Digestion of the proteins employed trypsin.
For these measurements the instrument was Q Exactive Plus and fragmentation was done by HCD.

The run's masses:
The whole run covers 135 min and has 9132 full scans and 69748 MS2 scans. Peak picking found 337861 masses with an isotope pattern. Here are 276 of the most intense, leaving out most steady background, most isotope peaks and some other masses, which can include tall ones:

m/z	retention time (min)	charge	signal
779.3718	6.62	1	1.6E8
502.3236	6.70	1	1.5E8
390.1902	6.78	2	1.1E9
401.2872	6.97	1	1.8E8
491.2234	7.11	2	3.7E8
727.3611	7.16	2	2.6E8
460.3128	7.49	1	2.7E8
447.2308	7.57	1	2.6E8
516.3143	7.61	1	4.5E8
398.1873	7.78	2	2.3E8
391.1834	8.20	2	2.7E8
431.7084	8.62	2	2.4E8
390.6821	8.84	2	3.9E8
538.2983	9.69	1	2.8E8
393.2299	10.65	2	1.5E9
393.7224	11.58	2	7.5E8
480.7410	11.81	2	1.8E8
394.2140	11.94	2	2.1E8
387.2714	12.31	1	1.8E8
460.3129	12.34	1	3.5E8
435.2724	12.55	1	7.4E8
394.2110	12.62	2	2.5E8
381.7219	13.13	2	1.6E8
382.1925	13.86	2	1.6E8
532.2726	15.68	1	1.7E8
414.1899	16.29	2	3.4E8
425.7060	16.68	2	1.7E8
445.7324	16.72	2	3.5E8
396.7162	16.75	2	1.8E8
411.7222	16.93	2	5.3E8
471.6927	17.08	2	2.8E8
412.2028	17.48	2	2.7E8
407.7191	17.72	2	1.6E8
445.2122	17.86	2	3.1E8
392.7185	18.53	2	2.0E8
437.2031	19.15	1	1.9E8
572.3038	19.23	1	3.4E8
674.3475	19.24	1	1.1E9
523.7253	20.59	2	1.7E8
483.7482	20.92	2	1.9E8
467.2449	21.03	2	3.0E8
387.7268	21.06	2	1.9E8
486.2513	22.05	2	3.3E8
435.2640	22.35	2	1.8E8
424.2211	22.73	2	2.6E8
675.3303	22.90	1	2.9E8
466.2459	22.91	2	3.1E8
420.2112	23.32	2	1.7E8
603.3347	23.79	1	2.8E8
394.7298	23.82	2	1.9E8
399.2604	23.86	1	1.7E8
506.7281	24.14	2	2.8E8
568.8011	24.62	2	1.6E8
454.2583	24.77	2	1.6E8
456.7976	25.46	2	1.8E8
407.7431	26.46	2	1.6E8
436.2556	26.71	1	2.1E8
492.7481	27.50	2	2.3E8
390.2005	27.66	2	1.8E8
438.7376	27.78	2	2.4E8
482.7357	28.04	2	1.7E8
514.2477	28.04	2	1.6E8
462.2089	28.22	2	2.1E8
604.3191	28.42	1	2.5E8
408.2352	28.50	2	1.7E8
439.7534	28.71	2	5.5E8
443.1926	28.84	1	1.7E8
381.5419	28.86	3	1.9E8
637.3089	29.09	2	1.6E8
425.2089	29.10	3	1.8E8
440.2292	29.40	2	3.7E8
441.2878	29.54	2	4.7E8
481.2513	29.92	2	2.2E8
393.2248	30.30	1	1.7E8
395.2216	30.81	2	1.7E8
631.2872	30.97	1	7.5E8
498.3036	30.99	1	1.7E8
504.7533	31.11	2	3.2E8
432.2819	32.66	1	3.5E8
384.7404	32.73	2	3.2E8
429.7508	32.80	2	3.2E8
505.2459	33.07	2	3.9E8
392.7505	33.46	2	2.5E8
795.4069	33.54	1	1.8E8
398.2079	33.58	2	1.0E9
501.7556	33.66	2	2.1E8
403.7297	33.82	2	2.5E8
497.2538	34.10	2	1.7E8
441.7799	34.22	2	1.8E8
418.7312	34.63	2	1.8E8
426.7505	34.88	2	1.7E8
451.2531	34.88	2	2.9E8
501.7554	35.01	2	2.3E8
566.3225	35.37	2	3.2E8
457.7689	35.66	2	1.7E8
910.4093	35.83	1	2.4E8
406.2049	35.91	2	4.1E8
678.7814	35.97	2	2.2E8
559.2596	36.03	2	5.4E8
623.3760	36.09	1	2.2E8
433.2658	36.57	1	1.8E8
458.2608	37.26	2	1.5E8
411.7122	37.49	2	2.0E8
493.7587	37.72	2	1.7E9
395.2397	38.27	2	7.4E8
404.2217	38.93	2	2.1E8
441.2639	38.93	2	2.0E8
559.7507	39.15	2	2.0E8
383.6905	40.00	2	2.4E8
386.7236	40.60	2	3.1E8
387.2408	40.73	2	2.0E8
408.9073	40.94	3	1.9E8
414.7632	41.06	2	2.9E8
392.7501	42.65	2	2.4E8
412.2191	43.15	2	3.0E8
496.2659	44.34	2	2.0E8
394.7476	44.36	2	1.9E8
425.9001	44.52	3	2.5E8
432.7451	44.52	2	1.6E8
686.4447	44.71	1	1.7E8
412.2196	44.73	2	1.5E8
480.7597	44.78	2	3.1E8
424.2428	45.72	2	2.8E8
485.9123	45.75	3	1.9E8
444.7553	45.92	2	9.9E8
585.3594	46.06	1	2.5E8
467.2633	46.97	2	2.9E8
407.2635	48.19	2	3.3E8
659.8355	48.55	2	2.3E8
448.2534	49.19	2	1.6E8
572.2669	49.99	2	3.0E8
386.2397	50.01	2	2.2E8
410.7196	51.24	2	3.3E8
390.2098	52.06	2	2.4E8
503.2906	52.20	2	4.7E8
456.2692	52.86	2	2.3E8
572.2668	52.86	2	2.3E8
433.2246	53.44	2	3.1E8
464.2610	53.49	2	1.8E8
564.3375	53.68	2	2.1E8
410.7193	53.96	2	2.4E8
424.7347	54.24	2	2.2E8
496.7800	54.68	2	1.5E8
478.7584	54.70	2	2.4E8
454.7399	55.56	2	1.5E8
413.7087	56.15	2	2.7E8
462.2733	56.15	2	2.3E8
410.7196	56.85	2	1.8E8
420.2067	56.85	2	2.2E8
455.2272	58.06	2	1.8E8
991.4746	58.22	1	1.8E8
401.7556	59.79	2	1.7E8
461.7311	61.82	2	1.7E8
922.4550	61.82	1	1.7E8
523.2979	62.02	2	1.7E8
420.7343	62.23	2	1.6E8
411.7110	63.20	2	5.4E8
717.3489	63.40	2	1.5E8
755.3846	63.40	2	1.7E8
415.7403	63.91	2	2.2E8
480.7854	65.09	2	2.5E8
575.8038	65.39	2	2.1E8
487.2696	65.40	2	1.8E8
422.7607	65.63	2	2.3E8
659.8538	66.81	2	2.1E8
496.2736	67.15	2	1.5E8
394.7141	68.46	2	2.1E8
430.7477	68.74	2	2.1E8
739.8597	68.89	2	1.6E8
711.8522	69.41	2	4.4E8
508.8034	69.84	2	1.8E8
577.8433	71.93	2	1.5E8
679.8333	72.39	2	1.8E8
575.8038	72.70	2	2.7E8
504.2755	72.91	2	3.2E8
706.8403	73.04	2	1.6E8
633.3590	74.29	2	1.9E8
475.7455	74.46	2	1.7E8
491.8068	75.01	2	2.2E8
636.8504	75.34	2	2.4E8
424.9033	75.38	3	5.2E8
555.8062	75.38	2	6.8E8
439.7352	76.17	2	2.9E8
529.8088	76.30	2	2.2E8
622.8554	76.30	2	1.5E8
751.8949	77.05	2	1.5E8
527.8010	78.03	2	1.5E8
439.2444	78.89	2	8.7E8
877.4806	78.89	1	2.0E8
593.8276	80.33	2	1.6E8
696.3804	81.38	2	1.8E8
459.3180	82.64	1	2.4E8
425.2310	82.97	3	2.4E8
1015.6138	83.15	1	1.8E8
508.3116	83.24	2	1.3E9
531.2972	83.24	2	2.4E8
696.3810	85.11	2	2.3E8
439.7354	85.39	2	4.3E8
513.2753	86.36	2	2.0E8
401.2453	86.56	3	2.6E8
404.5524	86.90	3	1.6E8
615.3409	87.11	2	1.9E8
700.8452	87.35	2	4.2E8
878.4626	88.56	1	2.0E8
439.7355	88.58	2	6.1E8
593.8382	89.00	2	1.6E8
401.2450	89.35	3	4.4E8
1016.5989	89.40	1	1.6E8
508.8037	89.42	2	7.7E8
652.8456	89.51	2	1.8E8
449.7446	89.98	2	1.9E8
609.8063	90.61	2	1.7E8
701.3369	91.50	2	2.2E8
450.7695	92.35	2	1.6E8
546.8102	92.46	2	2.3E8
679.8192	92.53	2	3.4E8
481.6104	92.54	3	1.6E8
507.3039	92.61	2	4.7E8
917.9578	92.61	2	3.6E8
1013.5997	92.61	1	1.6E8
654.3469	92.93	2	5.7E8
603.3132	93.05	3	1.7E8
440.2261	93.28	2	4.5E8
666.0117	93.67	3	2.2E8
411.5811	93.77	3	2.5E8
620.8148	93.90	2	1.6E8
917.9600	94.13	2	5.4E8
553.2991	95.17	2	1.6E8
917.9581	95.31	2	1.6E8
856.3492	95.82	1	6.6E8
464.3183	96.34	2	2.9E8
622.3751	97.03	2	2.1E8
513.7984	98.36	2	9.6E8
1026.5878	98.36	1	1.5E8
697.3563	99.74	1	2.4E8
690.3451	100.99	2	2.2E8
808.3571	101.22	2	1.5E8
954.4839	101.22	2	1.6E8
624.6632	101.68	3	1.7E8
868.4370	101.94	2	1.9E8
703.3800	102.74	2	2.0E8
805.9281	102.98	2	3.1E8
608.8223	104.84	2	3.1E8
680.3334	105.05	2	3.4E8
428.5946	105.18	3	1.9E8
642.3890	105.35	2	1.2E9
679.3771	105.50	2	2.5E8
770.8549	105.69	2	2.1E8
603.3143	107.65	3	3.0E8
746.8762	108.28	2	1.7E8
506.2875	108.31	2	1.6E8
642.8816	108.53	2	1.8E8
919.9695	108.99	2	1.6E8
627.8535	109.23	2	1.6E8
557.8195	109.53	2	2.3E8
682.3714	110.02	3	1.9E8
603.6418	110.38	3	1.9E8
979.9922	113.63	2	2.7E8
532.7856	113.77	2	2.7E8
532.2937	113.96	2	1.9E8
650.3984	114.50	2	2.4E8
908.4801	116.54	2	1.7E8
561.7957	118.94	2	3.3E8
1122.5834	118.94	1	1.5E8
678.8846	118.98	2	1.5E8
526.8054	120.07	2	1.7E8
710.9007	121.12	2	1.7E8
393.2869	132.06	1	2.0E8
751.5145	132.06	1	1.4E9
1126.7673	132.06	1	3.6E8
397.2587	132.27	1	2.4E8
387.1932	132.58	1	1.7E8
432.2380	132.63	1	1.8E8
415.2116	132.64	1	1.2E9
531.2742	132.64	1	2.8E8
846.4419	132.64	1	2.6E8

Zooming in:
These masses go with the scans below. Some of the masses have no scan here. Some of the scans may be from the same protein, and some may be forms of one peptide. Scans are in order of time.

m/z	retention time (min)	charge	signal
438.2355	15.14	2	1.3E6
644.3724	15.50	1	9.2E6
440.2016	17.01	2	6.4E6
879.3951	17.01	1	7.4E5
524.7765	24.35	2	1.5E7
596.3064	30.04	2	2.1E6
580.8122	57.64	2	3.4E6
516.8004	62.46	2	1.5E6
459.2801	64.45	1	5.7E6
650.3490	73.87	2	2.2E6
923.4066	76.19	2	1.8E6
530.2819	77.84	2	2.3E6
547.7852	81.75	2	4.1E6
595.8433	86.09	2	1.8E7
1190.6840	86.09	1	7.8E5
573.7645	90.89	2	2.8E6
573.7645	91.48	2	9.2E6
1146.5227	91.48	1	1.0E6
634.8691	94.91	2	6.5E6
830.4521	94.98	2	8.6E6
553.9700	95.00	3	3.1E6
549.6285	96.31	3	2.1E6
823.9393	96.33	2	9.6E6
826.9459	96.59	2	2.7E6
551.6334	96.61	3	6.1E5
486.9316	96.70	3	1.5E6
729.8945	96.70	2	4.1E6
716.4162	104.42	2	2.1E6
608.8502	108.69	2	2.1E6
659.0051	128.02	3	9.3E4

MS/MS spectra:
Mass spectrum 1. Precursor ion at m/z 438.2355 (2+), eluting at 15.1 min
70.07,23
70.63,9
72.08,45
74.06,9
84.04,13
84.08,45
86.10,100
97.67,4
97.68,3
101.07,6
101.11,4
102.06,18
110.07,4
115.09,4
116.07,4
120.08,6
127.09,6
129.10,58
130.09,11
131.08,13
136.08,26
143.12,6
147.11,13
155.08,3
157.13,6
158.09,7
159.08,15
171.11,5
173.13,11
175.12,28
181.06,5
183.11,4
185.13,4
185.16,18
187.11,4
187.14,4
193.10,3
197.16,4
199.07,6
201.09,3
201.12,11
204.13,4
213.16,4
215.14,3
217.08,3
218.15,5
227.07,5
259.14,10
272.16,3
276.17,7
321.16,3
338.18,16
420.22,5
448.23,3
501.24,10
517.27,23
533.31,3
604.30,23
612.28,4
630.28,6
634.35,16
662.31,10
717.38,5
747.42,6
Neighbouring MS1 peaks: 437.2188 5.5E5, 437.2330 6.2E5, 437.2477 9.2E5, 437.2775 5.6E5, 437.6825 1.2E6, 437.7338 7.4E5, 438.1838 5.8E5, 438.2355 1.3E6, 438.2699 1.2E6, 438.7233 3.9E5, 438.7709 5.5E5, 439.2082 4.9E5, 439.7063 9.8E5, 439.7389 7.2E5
Best hit: SAISPSTGR [50%]
Fragment annotation:
175.12  y1
420.22  y4
517.27  y5
259.14  y5(2+)
604.30  y6
717.38  y7
159.08  b2
272.16  b3
158.09  y1-NH3
131.08  a2
70.07  imm(P)
74.06  imm(T)
86.10  imm(L/I)

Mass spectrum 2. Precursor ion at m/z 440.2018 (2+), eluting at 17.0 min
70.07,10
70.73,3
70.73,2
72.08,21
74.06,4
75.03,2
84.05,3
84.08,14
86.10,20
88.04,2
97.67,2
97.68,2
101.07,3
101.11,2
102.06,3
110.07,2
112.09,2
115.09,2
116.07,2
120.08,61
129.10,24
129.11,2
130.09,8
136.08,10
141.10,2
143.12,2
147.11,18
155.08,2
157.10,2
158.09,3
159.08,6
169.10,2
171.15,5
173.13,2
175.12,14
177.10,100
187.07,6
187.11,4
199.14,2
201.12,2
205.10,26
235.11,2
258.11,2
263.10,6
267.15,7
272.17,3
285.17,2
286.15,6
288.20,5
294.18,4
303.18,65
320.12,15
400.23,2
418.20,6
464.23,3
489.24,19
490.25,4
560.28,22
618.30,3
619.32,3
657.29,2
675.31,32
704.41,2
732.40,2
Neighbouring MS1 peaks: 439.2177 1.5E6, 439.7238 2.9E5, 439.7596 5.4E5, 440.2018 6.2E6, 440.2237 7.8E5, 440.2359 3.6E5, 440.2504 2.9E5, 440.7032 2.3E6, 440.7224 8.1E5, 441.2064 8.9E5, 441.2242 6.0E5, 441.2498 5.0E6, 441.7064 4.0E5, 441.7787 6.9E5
Best hit: GFDAADQR [99%]
Fragment annotation:
175.12  y1
303.18  y2
418.20  y3
489.24  y4
560.28  y5
675.31  y6
205.10  b2
320.12  b3
158.09  y1-NH3
285.17  y2-H2O
286.15  y2-NH3
177.10  a2
159.08  internal DA-CO
187.07  internal DA
235.11  internal FD-CO
258.11  internal DAA
263.10  internal FD
84.05  imm(Q-NH3)
88.04  imm(D)
101.07  imm(Q)
112.09  imm(R-NH3)
120.08  imm(F)
129.11  imm(R)

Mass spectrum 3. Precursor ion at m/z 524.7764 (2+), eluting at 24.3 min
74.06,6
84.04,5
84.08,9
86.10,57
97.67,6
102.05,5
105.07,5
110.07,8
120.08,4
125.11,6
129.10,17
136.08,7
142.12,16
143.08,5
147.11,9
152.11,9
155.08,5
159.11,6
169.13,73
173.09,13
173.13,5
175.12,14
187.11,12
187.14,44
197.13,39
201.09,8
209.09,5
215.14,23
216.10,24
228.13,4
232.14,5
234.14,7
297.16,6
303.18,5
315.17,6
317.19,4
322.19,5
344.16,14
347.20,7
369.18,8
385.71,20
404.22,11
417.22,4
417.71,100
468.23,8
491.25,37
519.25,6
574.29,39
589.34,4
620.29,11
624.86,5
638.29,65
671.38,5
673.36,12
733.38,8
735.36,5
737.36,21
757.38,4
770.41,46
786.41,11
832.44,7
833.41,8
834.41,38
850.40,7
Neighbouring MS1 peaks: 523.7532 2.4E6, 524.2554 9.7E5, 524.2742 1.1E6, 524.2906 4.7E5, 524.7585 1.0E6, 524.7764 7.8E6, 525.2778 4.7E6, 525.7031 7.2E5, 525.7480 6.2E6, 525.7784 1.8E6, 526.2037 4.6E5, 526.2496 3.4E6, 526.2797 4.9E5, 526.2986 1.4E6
Best hit: LTPVM(ox)STAGR [99%]
Fragment annotation:
175.12  y1
232.14  y2
303.18  y3
404.22  y4
491.25  y5
638.29  y6
737.36  y7
369.18  y7(2+)
834.41  y8
417.71  y8(2+)
468.23  y9(2+)
215.14  b2
574.29  y6-CH4SO
673.36  y7-CH4SO
770.41  y8-CH4SO
385.71  y8-CH4SO(2+)
197.13  b2-H2O
187.14  a2
155.08  internal TA-H2O
173.09  internal TA
344.16  internal PVM(ox)
74.06  imm(T)
86.10  imm(L/I)

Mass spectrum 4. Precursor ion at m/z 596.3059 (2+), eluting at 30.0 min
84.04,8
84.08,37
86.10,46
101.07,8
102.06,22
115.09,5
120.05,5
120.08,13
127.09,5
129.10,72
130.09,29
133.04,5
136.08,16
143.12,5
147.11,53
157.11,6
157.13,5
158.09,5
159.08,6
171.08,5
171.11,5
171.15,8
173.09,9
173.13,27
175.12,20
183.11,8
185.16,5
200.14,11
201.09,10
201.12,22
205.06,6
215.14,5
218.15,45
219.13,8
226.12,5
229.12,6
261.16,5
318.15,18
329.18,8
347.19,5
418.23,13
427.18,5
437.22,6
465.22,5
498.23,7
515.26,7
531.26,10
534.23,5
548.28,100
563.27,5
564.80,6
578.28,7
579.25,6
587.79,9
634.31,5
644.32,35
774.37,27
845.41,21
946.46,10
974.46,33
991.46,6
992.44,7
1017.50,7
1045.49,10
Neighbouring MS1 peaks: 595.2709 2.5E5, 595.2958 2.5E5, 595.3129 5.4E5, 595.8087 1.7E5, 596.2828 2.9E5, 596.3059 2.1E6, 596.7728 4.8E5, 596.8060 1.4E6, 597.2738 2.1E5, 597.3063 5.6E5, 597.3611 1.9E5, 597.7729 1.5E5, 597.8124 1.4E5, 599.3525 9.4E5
Best hit: RYLDPEAEAK [99%]
Fragment annotation:
147.11  y1
218.15  y2
347.19  y3
418.23  y4
644.32  y6
548.28  b4
774.37  b6
845.41  b7
974.46  b8
1045.49  b9
129.10  y1-H2O
130.09  y1-NH3
200.14  y2-H2O
201.12  y2-NH3
329.18  y3-H2O
531.26  b4-NH3
946.46  a8
1017.50  a9
587.79  prec-NH3(2+)
173.09  internal EA-CO
201.09  internal EA
229.12  internal LD
427.18  internal PEAE
84.04  imm(E-H2O)
84.08  imm(K-NH3)
86.10  imm(L/I)
102.06  imm(E)
136.08  imm(Y)

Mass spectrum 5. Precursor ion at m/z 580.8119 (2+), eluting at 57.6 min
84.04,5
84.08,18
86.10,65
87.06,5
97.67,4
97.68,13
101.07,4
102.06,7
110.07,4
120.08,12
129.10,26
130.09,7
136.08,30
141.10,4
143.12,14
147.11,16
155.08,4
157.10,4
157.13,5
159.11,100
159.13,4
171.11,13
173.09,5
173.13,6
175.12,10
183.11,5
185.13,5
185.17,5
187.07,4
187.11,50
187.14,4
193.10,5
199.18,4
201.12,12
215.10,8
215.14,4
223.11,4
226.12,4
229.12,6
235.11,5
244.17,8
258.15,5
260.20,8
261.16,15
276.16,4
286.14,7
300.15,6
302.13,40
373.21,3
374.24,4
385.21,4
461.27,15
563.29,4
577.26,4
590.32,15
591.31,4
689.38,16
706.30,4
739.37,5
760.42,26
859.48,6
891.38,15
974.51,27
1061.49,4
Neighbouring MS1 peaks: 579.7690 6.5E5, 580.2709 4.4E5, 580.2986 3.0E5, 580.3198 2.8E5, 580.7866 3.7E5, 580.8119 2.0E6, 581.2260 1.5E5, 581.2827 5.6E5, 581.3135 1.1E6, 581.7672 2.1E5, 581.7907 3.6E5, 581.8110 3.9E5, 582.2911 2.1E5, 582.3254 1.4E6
Best hit: SVDVAVESLNK [99%]
Fragment annotation:
147.11  y1
261.16  y2
374.24  y3
461.27  y4
590.32  y5
689.38  y6
760.42  y7
859.48  y8
974.51  y9
187.11  b2
302.13  b3
129.10  y1-H2O
130.09  y1-NH3
159.11  a2
143.12  internal VA-CO
171.11  internal VA
173.13  internal SL-CO
183.11  internal SL-H2O
201.12  internal SL
215.10  internal VD
229.12  internal VE
286.14  internal DVA
300.15  internal AVE
385.21  internal VDVA
84.04  imm(E-H2O)
84.08  imm(K-NH3)
86.10  imm(L/I)
87.06  imm(N)
102.06  imm(E)

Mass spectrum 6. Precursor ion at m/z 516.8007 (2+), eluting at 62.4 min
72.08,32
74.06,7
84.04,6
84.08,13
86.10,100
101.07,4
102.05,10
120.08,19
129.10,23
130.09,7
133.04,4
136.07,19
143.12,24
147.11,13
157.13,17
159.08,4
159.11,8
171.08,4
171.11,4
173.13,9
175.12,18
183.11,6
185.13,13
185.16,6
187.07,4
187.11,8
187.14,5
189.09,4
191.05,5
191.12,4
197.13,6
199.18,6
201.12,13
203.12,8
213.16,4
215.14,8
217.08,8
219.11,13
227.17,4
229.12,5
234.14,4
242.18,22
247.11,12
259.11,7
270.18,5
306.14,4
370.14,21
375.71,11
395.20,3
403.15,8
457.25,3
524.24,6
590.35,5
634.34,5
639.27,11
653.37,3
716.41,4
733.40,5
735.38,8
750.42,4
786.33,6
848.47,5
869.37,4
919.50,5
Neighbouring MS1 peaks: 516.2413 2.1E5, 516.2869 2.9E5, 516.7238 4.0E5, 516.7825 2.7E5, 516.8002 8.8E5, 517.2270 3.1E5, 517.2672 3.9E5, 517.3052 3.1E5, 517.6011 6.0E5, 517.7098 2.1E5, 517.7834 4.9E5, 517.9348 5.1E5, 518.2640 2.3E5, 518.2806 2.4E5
Best hit: LSQ(deam)LAASLTK [50%]
Fragment annotation:
147.11  y1
590.35  y6
919.50  y9
201.12  b2
129.10  y1-H2O
130.09  y1-NH3
183.11  b2-H2O
173.13  a2
74.06  imm(T)
84.08  imm(K-NH3)
86.10  imm(L/I)

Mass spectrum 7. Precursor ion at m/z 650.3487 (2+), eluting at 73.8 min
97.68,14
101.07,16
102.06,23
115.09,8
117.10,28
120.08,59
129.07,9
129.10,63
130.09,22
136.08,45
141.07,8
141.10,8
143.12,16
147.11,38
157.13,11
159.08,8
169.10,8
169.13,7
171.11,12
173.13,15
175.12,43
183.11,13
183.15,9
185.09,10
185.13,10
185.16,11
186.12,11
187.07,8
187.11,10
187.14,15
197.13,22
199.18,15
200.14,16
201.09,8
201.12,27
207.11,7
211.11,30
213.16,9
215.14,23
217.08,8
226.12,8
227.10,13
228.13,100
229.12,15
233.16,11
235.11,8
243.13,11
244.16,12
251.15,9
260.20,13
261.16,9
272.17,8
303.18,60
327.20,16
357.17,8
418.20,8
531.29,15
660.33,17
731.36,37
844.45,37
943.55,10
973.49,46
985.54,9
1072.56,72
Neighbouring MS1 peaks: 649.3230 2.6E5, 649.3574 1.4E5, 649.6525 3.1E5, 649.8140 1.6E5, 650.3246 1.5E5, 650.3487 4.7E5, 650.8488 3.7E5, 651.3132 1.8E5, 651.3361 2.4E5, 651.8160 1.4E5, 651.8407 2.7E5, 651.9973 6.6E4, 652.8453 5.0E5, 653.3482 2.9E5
Best hit: VQVELAEIDQR [99%]
Fragment annotation:
175.12  y1
303.18  y2
418.20  y3
531.29  y4
660.33  y5
731.36  y6
844.45  y7
973.49  y8
1072.56  y9
228.13  b2
327.20  b3
211.11  b2-NH3
200.14  a2
357.17  internal QVE
101.07  imm(Q)
102.06  imm(E)

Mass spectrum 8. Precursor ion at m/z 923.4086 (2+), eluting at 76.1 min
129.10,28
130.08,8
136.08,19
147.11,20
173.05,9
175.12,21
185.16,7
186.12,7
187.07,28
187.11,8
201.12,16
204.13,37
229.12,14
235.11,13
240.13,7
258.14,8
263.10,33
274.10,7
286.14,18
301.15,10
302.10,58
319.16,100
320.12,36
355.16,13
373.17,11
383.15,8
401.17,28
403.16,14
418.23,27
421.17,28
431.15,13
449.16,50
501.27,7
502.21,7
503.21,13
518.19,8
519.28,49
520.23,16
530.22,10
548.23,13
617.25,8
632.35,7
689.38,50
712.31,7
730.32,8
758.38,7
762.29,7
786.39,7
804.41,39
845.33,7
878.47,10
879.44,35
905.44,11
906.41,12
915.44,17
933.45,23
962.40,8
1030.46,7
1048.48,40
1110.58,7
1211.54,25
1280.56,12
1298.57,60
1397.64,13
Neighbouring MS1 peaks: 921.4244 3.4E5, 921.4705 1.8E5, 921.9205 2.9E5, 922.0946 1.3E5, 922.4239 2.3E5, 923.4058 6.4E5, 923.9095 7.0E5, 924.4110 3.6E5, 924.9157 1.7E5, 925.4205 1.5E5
Best hit: FN(deam)GEVSYDEDGITVN(deam)GK [98%]
Fragment annotation:
147.11  y1
204.13  y2
319.16  y3
418.23  y4
519.28  y5
689.38  y7
804.41  y8
933.45  y9
1048.48  y10
1211.54  y11
1298.57  y12
1397.64  y13
263.10  b2
320.12  b3
449.16  b4
548.23  b5
129.10  y1-H2O
130.08  y1-NH3
186.12  y2-H2O
187.11  y2-NH3
301.15  y3-H2O
501.27  y5-H2O
786.39  y8-H2O
915.44  y9-H2O
1030.46  y10-H2O
1280.56  y12-H2O
431.15  b4-H2O
530.22  b5-H2O
617.25  b6-H2O
235.11  a2
421.17  a4
173.05  internal N(deam)G
187.07  internal GE
201.12  internal TV
229.12  internal EV
286.14  internal GEV
302.10  internal N(deam)GE
373.17  internal GEVS
401.17  internal N(deam)GEV
136.08  imm(Y)

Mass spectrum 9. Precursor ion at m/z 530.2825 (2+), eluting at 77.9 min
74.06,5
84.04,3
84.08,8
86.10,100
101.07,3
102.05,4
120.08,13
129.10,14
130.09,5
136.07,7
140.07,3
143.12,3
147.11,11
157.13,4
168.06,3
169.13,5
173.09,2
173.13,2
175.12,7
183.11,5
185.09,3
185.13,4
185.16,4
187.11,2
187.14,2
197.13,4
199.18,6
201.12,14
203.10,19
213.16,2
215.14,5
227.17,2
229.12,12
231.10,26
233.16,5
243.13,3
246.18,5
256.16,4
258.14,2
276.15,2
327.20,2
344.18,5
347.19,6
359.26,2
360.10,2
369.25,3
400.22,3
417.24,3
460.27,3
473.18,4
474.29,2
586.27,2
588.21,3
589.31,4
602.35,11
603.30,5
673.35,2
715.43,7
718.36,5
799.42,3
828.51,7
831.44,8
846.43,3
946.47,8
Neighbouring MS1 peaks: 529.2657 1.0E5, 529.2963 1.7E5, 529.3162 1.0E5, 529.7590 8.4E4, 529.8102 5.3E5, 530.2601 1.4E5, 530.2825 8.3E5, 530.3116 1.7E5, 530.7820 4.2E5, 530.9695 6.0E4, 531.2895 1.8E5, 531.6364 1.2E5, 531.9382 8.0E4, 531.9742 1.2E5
Best hit: IDLEDDIVK [99%]
Fragment annotation:
147.11  y1
246.18  y2
359.26  y3
474.29  y4
589.31  y5
718.36  y6
831.44  y7
946.47  y8
229.12  b2
586.27  b5
129.10  y1-H2O
130.09  y1-NH3
201.12  a2
185.16  internal IV-CO
213.16  internal IV
215.14  internal LE-CO
243.13  internal LE
360.10  internal EDD
473.18  internal DLED
84.04  imm(E-H2O)
84.08  imm(K-NH3)
86.10  imm(L/I)
102.05  imm(E)

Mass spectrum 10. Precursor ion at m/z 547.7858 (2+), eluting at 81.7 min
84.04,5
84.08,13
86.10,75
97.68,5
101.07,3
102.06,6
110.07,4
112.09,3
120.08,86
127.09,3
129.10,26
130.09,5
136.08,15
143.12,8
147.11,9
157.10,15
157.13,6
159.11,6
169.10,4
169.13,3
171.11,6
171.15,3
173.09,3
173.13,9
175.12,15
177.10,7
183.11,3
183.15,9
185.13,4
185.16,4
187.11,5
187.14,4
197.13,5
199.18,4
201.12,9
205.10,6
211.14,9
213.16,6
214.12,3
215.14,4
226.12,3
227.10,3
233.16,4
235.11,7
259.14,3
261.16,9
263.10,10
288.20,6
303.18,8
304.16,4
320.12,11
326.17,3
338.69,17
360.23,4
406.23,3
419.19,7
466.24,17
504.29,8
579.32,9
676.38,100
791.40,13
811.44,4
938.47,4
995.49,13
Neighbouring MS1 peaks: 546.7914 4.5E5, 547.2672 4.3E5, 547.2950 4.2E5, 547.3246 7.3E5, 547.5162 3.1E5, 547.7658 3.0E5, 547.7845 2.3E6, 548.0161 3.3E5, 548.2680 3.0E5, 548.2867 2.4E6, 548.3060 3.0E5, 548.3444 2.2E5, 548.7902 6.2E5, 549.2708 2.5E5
Best hit: VGFDPLYGAR [99%]
Fragment annotation:
175.12  y1
303.18  y3
466.24  y4
579.32  y5
676.38  y6
338.69  y6(2+)
791.40  y7
938.47  y8
995.49  y9
157.10  b2
304.16  b3
419.19  b4
129.10  a2
177.10  internal GF-CO
183.15  internal PL-CO
205.10  internal GF
211.14  internal PL
235.11  internal FD-CO
263.10  internal FD
320.12  internal GFD
326.17  internal DPL
86.10  imm(L/I)
112.09  imm(R-NH3)
120.08  imm(F)
136.08  imm(Y)

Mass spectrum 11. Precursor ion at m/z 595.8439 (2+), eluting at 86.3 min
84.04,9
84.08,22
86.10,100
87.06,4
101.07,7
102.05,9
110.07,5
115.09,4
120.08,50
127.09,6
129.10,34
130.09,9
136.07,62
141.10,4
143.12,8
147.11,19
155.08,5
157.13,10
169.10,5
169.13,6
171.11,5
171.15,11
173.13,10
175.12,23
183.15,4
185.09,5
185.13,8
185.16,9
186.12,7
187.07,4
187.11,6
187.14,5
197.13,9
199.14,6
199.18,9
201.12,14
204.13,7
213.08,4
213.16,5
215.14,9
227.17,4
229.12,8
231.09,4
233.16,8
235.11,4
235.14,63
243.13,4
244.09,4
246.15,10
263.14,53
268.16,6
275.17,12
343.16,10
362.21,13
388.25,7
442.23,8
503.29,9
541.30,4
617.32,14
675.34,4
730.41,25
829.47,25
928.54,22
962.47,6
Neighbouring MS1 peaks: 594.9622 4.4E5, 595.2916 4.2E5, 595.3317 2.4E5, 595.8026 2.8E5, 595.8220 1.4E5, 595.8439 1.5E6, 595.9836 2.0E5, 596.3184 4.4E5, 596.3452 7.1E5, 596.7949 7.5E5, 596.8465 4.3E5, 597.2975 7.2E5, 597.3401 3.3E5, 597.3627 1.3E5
Best hit: VYVVLNDIAGK [99%]
Fragment annotation:
147.11  y1
204.13  y2
275.17  y3
388.25  y4
617.32  y6
730.41  y7
829.47  y8
928.54  y9
263.14  b2
362.21  b3
129.10  y1-H2O
130.09  y1-NH3
186.12  y2-H2O
187.11  y2-NH3
235.14  a2
157.13  internal IA-CO
171.15  internal VV-CO
185.13  internal IA
185.16  internal VL-CO
199.14  internal VV
201.12  internal DI-CO
213.16  internal VL
229.12  internal DI
343.16  internal LND
442.23  internal VLND
84.08  imm(K-NH3)
86.10  imm(L/I)
87.06  imm(N)
136.07  imm(Y)

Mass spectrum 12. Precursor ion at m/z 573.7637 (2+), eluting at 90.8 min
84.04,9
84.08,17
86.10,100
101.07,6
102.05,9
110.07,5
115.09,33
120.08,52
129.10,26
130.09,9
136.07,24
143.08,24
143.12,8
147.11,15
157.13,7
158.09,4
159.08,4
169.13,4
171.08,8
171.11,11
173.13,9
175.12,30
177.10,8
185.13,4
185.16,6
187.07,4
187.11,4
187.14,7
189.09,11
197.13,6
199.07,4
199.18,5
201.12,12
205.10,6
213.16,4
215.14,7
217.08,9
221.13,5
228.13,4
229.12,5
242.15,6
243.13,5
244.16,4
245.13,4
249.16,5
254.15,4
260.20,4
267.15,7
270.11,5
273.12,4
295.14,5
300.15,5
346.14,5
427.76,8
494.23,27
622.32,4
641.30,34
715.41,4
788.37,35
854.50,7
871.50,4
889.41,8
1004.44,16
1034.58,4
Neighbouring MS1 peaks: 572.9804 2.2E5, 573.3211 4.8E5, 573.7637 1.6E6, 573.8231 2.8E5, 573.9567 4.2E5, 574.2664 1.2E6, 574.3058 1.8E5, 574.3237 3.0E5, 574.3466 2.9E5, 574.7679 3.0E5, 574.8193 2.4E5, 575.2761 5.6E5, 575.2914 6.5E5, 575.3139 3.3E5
Best hit: AADTFFGFDR [99%]
Fragment annotation:
175.12  y1
494.23  y4
641.30  y5
788.37  y6
889.41  y7
1004.44  y8
143.08  b2
158.09  y1-NH3
273.12  y2-NH3
115.09  a2
120.08  imm(F)

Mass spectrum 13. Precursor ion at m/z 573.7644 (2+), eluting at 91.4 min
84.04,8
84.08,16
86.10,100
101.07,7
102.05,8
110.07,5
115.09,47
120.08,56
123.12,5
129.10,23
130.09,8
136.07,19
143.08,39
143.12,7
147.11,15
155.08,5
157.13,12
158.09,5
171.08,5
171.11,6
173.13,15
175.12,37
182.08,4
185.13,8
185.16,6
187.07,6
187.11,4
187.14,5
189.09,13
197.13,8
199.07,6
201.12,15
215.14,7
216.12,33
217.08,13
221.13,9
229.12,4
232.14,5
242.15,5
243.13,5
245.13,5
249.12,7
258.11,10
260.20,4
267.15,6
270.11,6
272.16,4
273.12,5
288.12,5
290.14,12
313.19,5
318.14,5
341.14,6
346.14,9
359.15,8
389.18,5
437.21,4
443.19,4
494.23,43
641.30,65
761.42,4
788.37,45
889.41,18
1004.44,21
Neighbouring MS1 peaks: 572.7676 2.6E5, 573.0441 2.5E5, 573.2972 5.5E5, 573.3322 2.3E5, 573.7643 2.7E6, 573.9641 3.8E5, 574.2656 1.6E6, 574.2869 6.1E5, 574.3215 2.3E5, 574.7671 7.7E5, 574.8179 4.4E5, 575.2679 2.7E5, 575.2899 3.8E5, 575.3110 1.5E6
Same precursor as scan 12. Shared peaks include scan 12's b2, y1, y4, y5, y6, y7 and y8.
Best hit: AADTFFGFDR [99%]
Fragment annotation:
175.12  y1
290.14  y2
437.21  y3
494.23  y4
641.30  y5
788.37  y6
889.41  y7
1004.44  y8
143.08  b2
258.11  b3
359.15  b4
158.09  y1-NH3
273.12  y2-NH3
341.14  b4-H2O
115.09  a2
187.07  internal AD
189.09  internal DT-CO
199.07  internal DT-H2O
217.08  internal DT
221.13  internal TF-CO
249.12  internal TF
270.11  internal ADT-H2O
288.12  internal ADT
120.08  imm(F)

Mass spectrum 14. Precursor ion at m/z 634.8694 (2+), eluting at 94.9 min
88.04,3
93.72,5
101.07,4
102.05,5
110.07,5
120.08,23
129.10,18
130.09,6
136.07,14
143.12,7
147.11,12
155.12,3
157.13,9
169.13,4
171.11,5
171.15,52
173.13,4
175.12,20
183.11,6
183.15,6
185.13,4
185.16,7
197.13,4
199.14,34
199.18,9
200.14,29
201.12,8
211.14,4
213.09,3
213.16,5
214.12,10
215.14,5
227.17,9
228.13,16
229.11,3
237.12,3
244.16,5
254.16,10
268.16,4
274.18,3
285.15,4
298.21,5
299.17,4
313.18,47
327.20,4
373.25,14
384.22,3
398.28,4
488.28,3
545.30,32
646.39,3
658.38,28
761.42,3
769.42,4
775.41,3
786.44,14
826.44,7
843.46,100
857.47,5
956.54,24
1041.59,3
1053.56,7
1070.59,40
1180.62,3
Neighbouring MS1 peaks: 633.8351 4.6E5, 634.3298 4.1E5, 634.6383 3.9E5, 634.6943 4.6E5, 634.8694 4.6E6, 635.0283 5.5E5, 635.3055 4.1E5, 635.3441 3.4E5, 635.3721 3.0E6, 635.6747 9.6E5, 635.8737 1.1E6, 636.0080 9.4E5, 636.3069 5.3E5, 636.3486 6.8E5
Best hit: VVNLGQLGDVVR [99%]
Fragment annotation:
175.12  y1
274.18  y2
373.25  y3
488.28  y4
545.30  y5
658.38  y6
786.44  y7
843.46  y8
956.54  y9
1070.59  y10
199.14  b2
313.18  b3
769.42  y7-NH3
826.44  y8-NH3
1053.56  y10-NH3
171.15  a2
143.12  internal LG-CO
171.11  internal LG
200.14  internal NL-CO
214.12  internal VN
228.13  internal NL
285.15  internal NLG
299.17  internal LGQ
327.20  internal VNL
384.22  internal VNLG
88.04  imm(D)
101.07  imm(Q)

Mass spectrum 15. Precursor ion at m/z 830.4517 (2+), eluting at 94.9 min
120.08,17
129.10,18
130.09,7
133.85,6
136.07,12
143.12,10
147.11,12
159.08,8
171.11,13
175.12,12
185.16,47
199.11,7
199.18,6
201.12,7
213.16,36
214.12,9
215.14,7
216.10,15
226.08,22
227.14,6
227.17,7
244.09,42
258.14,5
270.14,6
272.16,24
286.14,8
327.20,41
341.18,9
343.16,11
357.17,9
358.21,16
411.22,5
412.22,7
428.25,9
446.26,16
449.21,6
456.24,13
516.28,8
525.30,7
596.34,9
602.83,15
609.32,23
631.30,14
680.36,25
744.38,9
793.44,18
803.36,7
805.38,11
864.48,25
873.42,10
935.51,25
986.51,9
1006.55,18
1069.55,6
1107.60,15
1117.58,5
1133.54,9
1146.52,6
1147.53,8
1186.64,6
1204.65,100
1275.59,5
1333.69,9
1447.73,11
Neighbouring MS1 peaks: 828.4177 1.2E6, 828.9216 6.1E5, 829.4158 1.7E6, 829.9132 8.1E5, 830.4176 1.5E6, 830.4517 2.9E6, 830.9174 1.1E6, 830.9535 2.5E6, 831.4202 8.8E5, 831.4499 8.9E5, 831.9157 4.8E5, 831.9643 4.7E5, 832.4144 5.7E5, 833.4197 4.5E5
Best hit: unknown

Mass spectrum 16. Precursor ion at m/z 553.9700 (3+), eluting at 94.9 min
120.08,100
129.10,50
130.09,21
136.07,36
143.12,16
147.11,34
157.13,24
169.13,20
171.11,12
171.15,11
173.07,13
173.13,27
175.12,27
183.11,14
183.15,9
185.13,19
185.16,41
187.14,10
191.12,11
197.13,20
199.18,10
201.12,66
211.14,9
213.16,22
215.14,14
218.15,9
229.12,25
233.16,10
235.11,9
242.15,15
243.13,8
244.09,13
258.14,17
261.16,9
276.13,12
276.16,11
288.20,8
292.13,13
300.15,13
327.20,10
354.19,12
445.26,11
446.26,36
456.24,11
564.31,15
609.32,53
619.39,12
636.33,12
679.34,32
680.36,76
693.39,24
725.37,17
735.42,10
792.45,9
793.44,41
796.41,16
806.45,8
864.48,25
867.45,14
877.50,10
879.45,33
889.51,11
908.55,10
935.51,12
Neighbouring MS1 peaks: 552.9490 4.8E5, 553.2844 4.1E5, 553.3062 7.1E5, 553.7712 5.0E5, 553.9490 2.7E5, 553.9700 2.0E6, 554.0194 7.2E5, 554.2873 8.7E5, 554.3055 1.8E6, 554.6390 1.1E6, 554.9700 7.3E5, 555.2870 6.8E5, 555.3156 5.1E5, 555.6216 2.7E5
Best hit: unknown

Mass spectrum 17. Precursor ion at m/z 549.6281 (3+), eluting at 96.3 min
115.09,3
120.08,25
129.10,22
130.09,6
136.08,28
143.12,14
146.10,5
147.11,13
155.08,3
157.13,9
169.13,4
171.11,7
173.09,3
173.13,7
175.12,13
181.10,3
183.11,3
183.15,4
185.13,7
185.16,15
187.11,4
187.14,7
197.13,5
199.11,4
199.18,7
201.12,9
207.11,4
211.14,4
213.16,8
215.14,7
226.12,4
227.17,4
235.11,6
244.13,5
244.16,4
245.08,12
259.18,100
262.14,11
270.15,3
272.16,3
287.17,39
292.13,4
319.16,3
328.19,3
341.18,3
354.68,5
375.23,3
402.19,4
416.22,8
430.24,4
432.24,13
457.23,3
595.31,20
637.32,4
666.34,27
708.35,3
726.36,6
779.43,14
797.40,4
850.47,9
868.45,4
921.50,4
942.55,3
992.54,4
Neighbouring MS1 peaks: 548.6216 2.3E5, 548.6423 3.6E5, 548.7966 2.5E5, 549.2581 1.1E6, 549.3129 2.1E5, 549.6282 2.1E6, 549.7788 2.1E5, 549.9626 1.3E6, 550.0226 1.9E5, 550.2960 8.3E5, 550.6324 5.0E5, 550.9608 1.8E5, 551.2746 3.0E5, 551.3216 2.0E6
Best hit: IVN(deam)EPTAAALAYGLDK [99%]
Fragment annotation:
147.11  y1
262.14  y2
375.23  y3
432.24  y4
595.31  y5
666.34  y6
779.43  y7
850.47  y8
921.50  y9
992.54  y10
213.16  b2
328.19  b3
457.23  b4
726.36  b7
797.40  b8
868.45  b9
129.10  y1-H2O
130.09  y1-NH3
244.13  y2-H2O
637.32  b6-H2O
708.35  b7-H2O
185.16  a2
270.15  internal PTA
292.13  internal AYG
341.18  internal PTAA
136.08  imm(Y)

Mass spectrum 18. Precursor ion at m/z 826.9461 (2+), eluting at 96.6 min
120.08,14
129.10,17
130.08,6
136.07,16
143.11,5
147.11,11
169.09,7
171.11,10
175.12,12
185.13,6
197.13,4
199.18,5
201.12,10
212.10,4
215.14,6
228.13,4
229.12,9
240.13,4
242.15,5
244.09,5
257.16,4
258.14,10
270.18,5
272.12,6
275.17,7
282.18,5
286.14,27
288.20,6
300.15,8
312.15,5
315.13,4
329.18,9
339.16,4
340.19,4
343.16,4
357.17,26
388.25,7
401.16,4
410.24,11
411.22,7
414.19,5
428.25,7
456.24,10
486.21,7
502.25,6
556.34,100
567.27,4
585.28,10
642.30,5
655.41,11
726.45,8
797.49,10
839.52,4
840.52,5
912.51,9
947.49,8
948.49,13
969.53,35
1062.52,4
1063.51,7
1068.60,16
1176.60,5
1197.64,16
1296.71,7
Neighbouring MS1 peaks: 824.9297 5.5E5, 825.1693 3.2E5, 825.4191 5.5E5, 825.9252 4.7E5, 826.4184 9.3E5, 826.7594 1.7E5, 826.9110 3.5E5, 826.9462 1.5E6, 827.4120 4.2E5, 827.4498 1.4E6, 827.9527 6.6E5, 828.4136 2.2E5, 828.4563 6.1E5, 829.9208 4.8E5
Best hit: GDLAVEVGDAAVPALQK [99%]
Fragment annotation:
147.11  y1
275.17  y2
388.25  y3
556.34  y5
655.41  y6
726.45  y7
797.49  y8
912.51  y9
969.53  y10
1068.60  y11
1197.64  y12
1296.71  y13
286.14  b3
357.17  b4
456.24  b5
585.28  b6
130.08  y1-NH3
257.16  y2-H2O
339.16  b4-H2O
567.27  b6-H2O
258.14  a3
329.18  a4
428.25  a5
185.13  internal LA
197.13  internal VP
201.12  internal DL-CO
229.12  internal DL
242.15  internal LQ
244.09  internal GDA
272.12  internal VGD
282.18  internal PAL
300.15  internal DLA
315.13  internal GDAA
343.16  internal VGDA
401.16  internal EVGD
410.24  internal PALQ

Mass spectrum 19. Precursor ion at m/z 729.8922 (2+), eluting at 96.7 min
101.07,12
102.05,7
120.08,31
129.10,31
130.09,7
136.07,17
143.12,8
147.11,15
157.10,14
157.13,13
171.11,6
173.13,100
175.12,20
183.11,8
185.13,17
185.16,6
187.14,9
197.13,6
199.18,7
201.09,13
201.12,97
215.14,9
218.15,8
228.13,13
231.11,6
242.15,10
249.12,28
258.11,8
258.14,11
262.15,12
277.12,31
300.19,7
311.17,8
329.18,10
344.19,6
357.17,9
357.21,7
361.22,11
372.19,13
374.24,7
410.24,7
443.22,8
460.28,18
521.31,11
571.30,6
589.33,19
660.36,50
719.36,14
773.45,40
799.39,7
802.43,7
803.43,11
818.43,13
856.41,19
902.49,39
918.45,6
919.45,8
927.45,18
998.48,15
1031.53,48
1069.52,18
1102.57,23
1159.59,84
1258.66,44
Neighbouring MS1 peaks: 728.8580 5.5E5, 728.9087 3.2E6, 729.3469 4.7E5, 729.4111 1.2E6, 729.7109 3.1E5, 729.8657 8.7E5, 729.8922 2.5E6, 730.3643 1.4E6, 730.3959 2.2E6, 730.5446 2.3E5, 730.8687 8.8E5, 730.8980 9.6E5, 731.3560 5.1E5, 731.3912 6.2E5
Best hit: TVVGAEEIAEVVSR [99%]
Fragment annotation:
175.12  y1
262.15  y2
361.22  y3
460.28  y4
589.33  y5
660.36  y6
773.45  y7
902.49  y8
1031.53  y9
1102.57  y10
1159.59  y11
1258.66  y12
201.12  b2
300.19  b3
357.21  b4
344.19  y3-NH3
183.11  b2-H2O
410.24  b5-H2O
173.13  a2
129.10  internal VG-CO
157.10  internal VG
157.13  internal IA-CO
185.13  internal IA
201.09  internal AE
228.13  internal VGA
258.11  internal GAE
357.17  internal VGAE
102.05  imm(E)

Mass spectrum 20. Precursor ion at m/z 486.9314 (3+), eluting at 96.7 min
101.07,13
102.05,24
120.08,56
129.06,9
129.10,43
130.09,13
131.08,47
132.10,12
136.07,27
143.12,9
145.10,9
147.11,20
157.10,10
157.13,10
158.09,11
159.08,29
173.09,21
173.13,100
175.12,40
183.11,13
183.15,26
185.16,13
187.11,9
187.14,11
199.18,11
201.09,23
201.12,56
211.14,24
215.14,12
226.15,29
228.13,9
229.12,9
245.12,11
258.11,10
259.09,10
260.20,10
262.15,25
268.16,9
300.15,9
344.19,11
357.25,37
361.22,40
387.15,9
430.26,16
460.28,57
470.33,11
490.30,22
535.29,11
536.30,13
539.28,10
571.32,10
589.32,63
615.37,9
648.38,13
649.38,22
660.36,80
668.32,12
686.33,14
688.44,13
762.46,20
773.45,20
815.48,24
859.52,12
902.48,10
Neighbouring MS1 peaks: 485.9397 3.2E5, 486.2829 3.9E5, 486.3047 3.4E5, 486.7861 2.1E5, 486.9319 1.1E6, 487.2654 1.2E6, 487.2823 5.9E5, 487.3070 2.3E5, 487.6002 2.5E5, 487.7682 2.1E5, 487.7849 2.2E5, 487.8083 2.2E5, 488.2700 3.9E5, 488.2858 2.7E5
Same neutral mass as scan 19, at another charge and at about the same time. The peaks in common include that scan's y1, y2, y3, y4, y5, y6, y7 and y8.
Best hit: TVVGAEEIAEVVSR [99%]
Fragment annotation:
175.12  y1
262.15  y2
361.22  y3
460.28  y4
589.32  y5
660.36  y6
773.45  y7
902.48  y8
201.12  b2
686.33  b7
158.09  y1-NH3
245.12  y2-NH3
344.19  y3-NH3
571.32  y5-H2O
183.11  b2-H2O
539.28  b6-H2O
668.32  b7-H2O
173.13  a2
101.07  internal GA-CO
129.06  internal GA
129.10  internal VG-CO
157.10  internal VG
173.09  internal AE-CO
187.11  internal VS
201.09  internal AE
228.13  internal VGA
229.12  internal EV
258.11  internal GAE
259.09  internal EE
300.15  internal AEV
387.15  internal GAEE
102.05  imm(E)

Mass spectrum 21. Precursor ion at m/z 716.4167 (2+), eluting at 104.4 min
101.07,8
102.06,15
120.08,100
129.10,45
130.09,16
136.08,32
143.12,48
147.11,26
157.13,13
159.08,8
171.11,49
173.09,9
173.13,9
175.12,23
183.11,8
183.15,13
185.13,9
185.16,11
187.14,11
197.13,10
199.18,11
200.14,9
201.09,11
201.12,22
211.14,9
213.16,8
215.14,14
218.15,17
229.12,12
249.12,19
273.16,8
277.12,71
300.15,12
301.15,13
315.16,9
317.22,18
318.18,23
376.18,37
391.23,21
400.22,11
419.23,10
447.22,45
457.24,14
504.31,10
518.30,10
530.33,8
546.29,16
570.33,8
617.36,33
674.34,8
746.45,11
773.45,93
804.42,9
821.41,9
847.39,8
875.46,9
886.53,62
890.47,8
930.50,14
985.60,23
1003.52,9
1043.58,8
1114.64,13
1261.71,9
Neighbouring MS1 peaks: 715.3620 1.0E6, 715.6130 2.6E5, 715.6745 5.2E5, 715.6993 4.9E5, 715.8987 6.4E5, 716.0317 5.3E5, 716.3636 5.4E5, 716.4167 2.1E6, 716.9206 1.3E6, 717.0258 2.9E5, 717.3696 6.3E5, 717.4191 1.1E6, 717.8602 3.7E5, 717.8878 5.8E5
Best hit: AVFEVLGVSNVVAK [99%]
Fragment annotation:
147.11  y1
218.15  y2
317.22  y3
530.33  y5
617.36  y6
773.45  y8
886.53  y9
985.60  y10
1114.64  y11
1261.71  y12
171.11  b2
318.18  b3
447.22  b4
546.29  b5
129.10  y1-H2O
130.09  y1-NH3
200.14  y2-H2O
201.12  y2-NH3
143.12  a2
419.23  a4
518.30  a5
185.16  internal VL-CO
213.16  internal VL
229.12  internal EV
249.12  internal FE-CO
277.12  internal FE
301.15  internal VSN
376.18  internal VFE
400.22  internal VSNV
102.06  imm(E)
120.08  imm(F)

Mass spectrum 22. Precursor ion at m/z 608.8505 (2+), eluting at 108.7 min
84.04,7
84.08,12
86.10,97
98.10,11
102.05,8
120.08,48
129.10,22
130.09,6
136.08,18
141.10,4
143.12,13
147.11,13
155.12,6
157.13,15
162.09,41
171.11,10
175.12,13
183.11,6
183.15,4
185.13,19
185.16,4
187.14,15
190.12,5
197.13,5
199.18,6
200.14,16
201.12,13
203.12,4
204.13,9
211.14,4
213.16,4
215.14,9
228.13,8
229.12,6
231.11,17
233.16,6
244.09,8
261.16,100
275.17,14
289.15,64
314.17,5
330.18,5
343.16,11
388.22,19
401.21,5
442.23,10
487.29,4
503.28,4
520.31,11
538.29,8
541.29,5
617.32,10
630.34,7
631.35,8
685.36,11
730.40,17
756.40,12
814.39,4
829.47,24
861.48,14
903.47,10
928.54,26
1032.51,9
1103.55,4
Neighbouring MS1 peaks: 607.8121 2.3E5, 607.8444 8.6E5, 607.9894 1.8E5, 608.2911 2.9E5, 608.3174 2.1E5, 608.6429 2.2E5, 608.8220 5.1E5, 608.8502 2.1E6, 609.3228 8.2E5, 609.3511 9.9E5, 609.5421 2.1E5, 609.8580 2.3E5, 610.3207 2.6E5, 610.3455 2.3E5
Against scan 11, this peptide measures about 26.01 Da heavier. Recurring here: scan 11's y1, y2, y3, y6, y7, y8 and y9. Shifted by that mass: that scan's b2 to 289.15.
Best hit: (+26)-VYVVLNDIAGK [80%]
Fragment annotation:
147.11  y1
204.13  y2
275.17  y3
503.28  y5
617.32  y6
730.40  y7
829.47  y8
928.54  y9
289.15  b2
487.29  b4
129.10  y1-H2O
130.09  y1-NH3
98.10  a1
261.16  a2
157.13  internal IA-CO
185.13  internal IA
185.16  internal VL-CO
200.14  internal LN-CO
201.12  internal DI-CO
213.16  internal VL
228.13  internal LN
229.12  internal DI
343.16  internal LND
442.23  internal VLND
84.08  imm(K-NH3)
86.10  imm(L/I)
136.08  imm(Y)

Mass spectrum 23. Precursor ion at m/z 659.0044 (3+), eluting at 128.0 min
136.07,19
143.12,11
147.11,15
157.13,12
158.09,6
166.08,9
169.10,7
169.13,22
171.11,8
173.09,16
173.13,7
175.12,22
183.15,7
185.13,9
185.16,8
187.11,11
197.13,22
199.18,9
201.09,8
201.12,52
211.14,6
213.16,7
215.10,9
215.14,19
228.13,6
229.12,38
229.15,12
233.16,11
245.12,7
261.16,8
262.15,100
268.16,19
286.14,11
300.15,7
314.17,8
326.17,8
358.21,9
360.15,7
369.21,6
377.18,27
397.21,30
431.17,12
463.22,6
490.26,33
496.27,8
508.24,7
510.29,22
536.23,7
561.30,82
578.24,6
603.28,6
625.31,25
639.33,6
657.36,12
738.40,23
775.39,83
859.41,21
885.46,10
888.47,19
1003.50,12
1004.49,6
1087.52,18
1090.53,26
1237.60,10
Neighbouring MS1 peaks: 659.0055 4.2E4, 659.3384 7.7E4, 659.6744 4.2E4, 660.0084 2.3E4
Best hit: VEPVAELFSDIDVAIDSR [99%]
Fragment annotation:
175.12  y1
262.15  y2
377.18  y3
490.26  y4
561.30  y5
775.39  y7
888.47  y8
1003.50  y9
1090.53  y10
1237.60  y11
229.12  b2
326.17  b3
496.27  b5
625.31  b6
738.40  b7
885.46  b8
1087.52  b10
158.09  y1-NH3
245.12  y2-NH3
360.15  y3-NH3
201.12  a2
143.12  internal VA-CO
157.13  internal AI-CO
169.13  internal PV-CO
171.11  internal VA
173.09  internal AE-CO
185.13  internal AI
187.11  internal DV-CO
197.13  internal PV
201.09  internal AE
215.10  internal DV
233.16  internal LF-CO
261.16  internal LF
268.16  internal PVA
286.14  internal DVA
300.15  internal VAE
314.17  internal AEL
397.21  internal EPVA
431.17  internal SDID
463.22  internal LFSD
510.29  internal PVAEL
657.36  internal PVAELF

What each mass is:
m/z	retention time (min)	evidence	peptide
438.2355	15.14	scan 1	SAISPSTGR (uncertain)
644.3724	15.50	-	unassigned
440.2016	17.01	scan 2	GFDAADQR
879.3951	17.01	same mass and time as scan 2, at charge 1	GFDAADQR
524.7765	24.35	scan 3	LTPVM(ox)STAGR
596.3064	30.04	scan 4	RYLDPEAEAK
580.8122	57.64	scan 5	SVDVAVESLNK
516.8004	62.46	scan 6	LSQ(deam)LAASLTK (uncertain)
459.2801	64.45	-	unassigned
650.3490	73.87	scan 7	VQVELAEIDQR
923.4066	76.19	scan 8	FN(deam)GEVSYDEDGITVN(deam)GK
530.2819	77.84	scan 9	IDLEDDIVK
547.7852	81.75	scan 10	VGFDPLYGAR
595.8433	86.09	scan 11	VYVVLNDIAGK
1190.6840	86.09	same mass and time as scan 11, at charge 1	VYVVLNDIAGK
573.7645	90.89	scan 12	AADTFFGFDR
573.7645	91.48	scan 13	AADTFFGFDR
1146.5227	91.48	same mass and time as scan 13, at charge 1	AADTFFGFDR
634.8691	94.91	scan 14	VVNLGQLGDVVR
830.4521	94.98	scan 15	unassigned
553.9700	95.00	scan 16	unassigned
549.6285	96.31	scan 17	IVN(deam)EPTAAALAYGLDK
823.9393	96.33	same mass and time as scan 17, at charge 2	IVN(deam)EPTAAALAYGLDK
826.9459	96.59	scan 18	GDLAVEVGDAAVPALQK
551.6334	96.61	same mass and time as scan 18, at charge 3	GDLAVEVGDAAVPALQK
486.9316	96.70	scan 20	TVVGAEEIAEVVSR
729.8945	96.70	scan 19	TVVGAEEIAEVVSR
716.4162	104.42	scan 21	AVFEVLGVSNVVAK
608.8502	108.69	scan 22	(+26)-VYVVLNDIAGK (uncertain)
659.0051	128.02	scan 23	VEPVAELFSDIDVAIDSR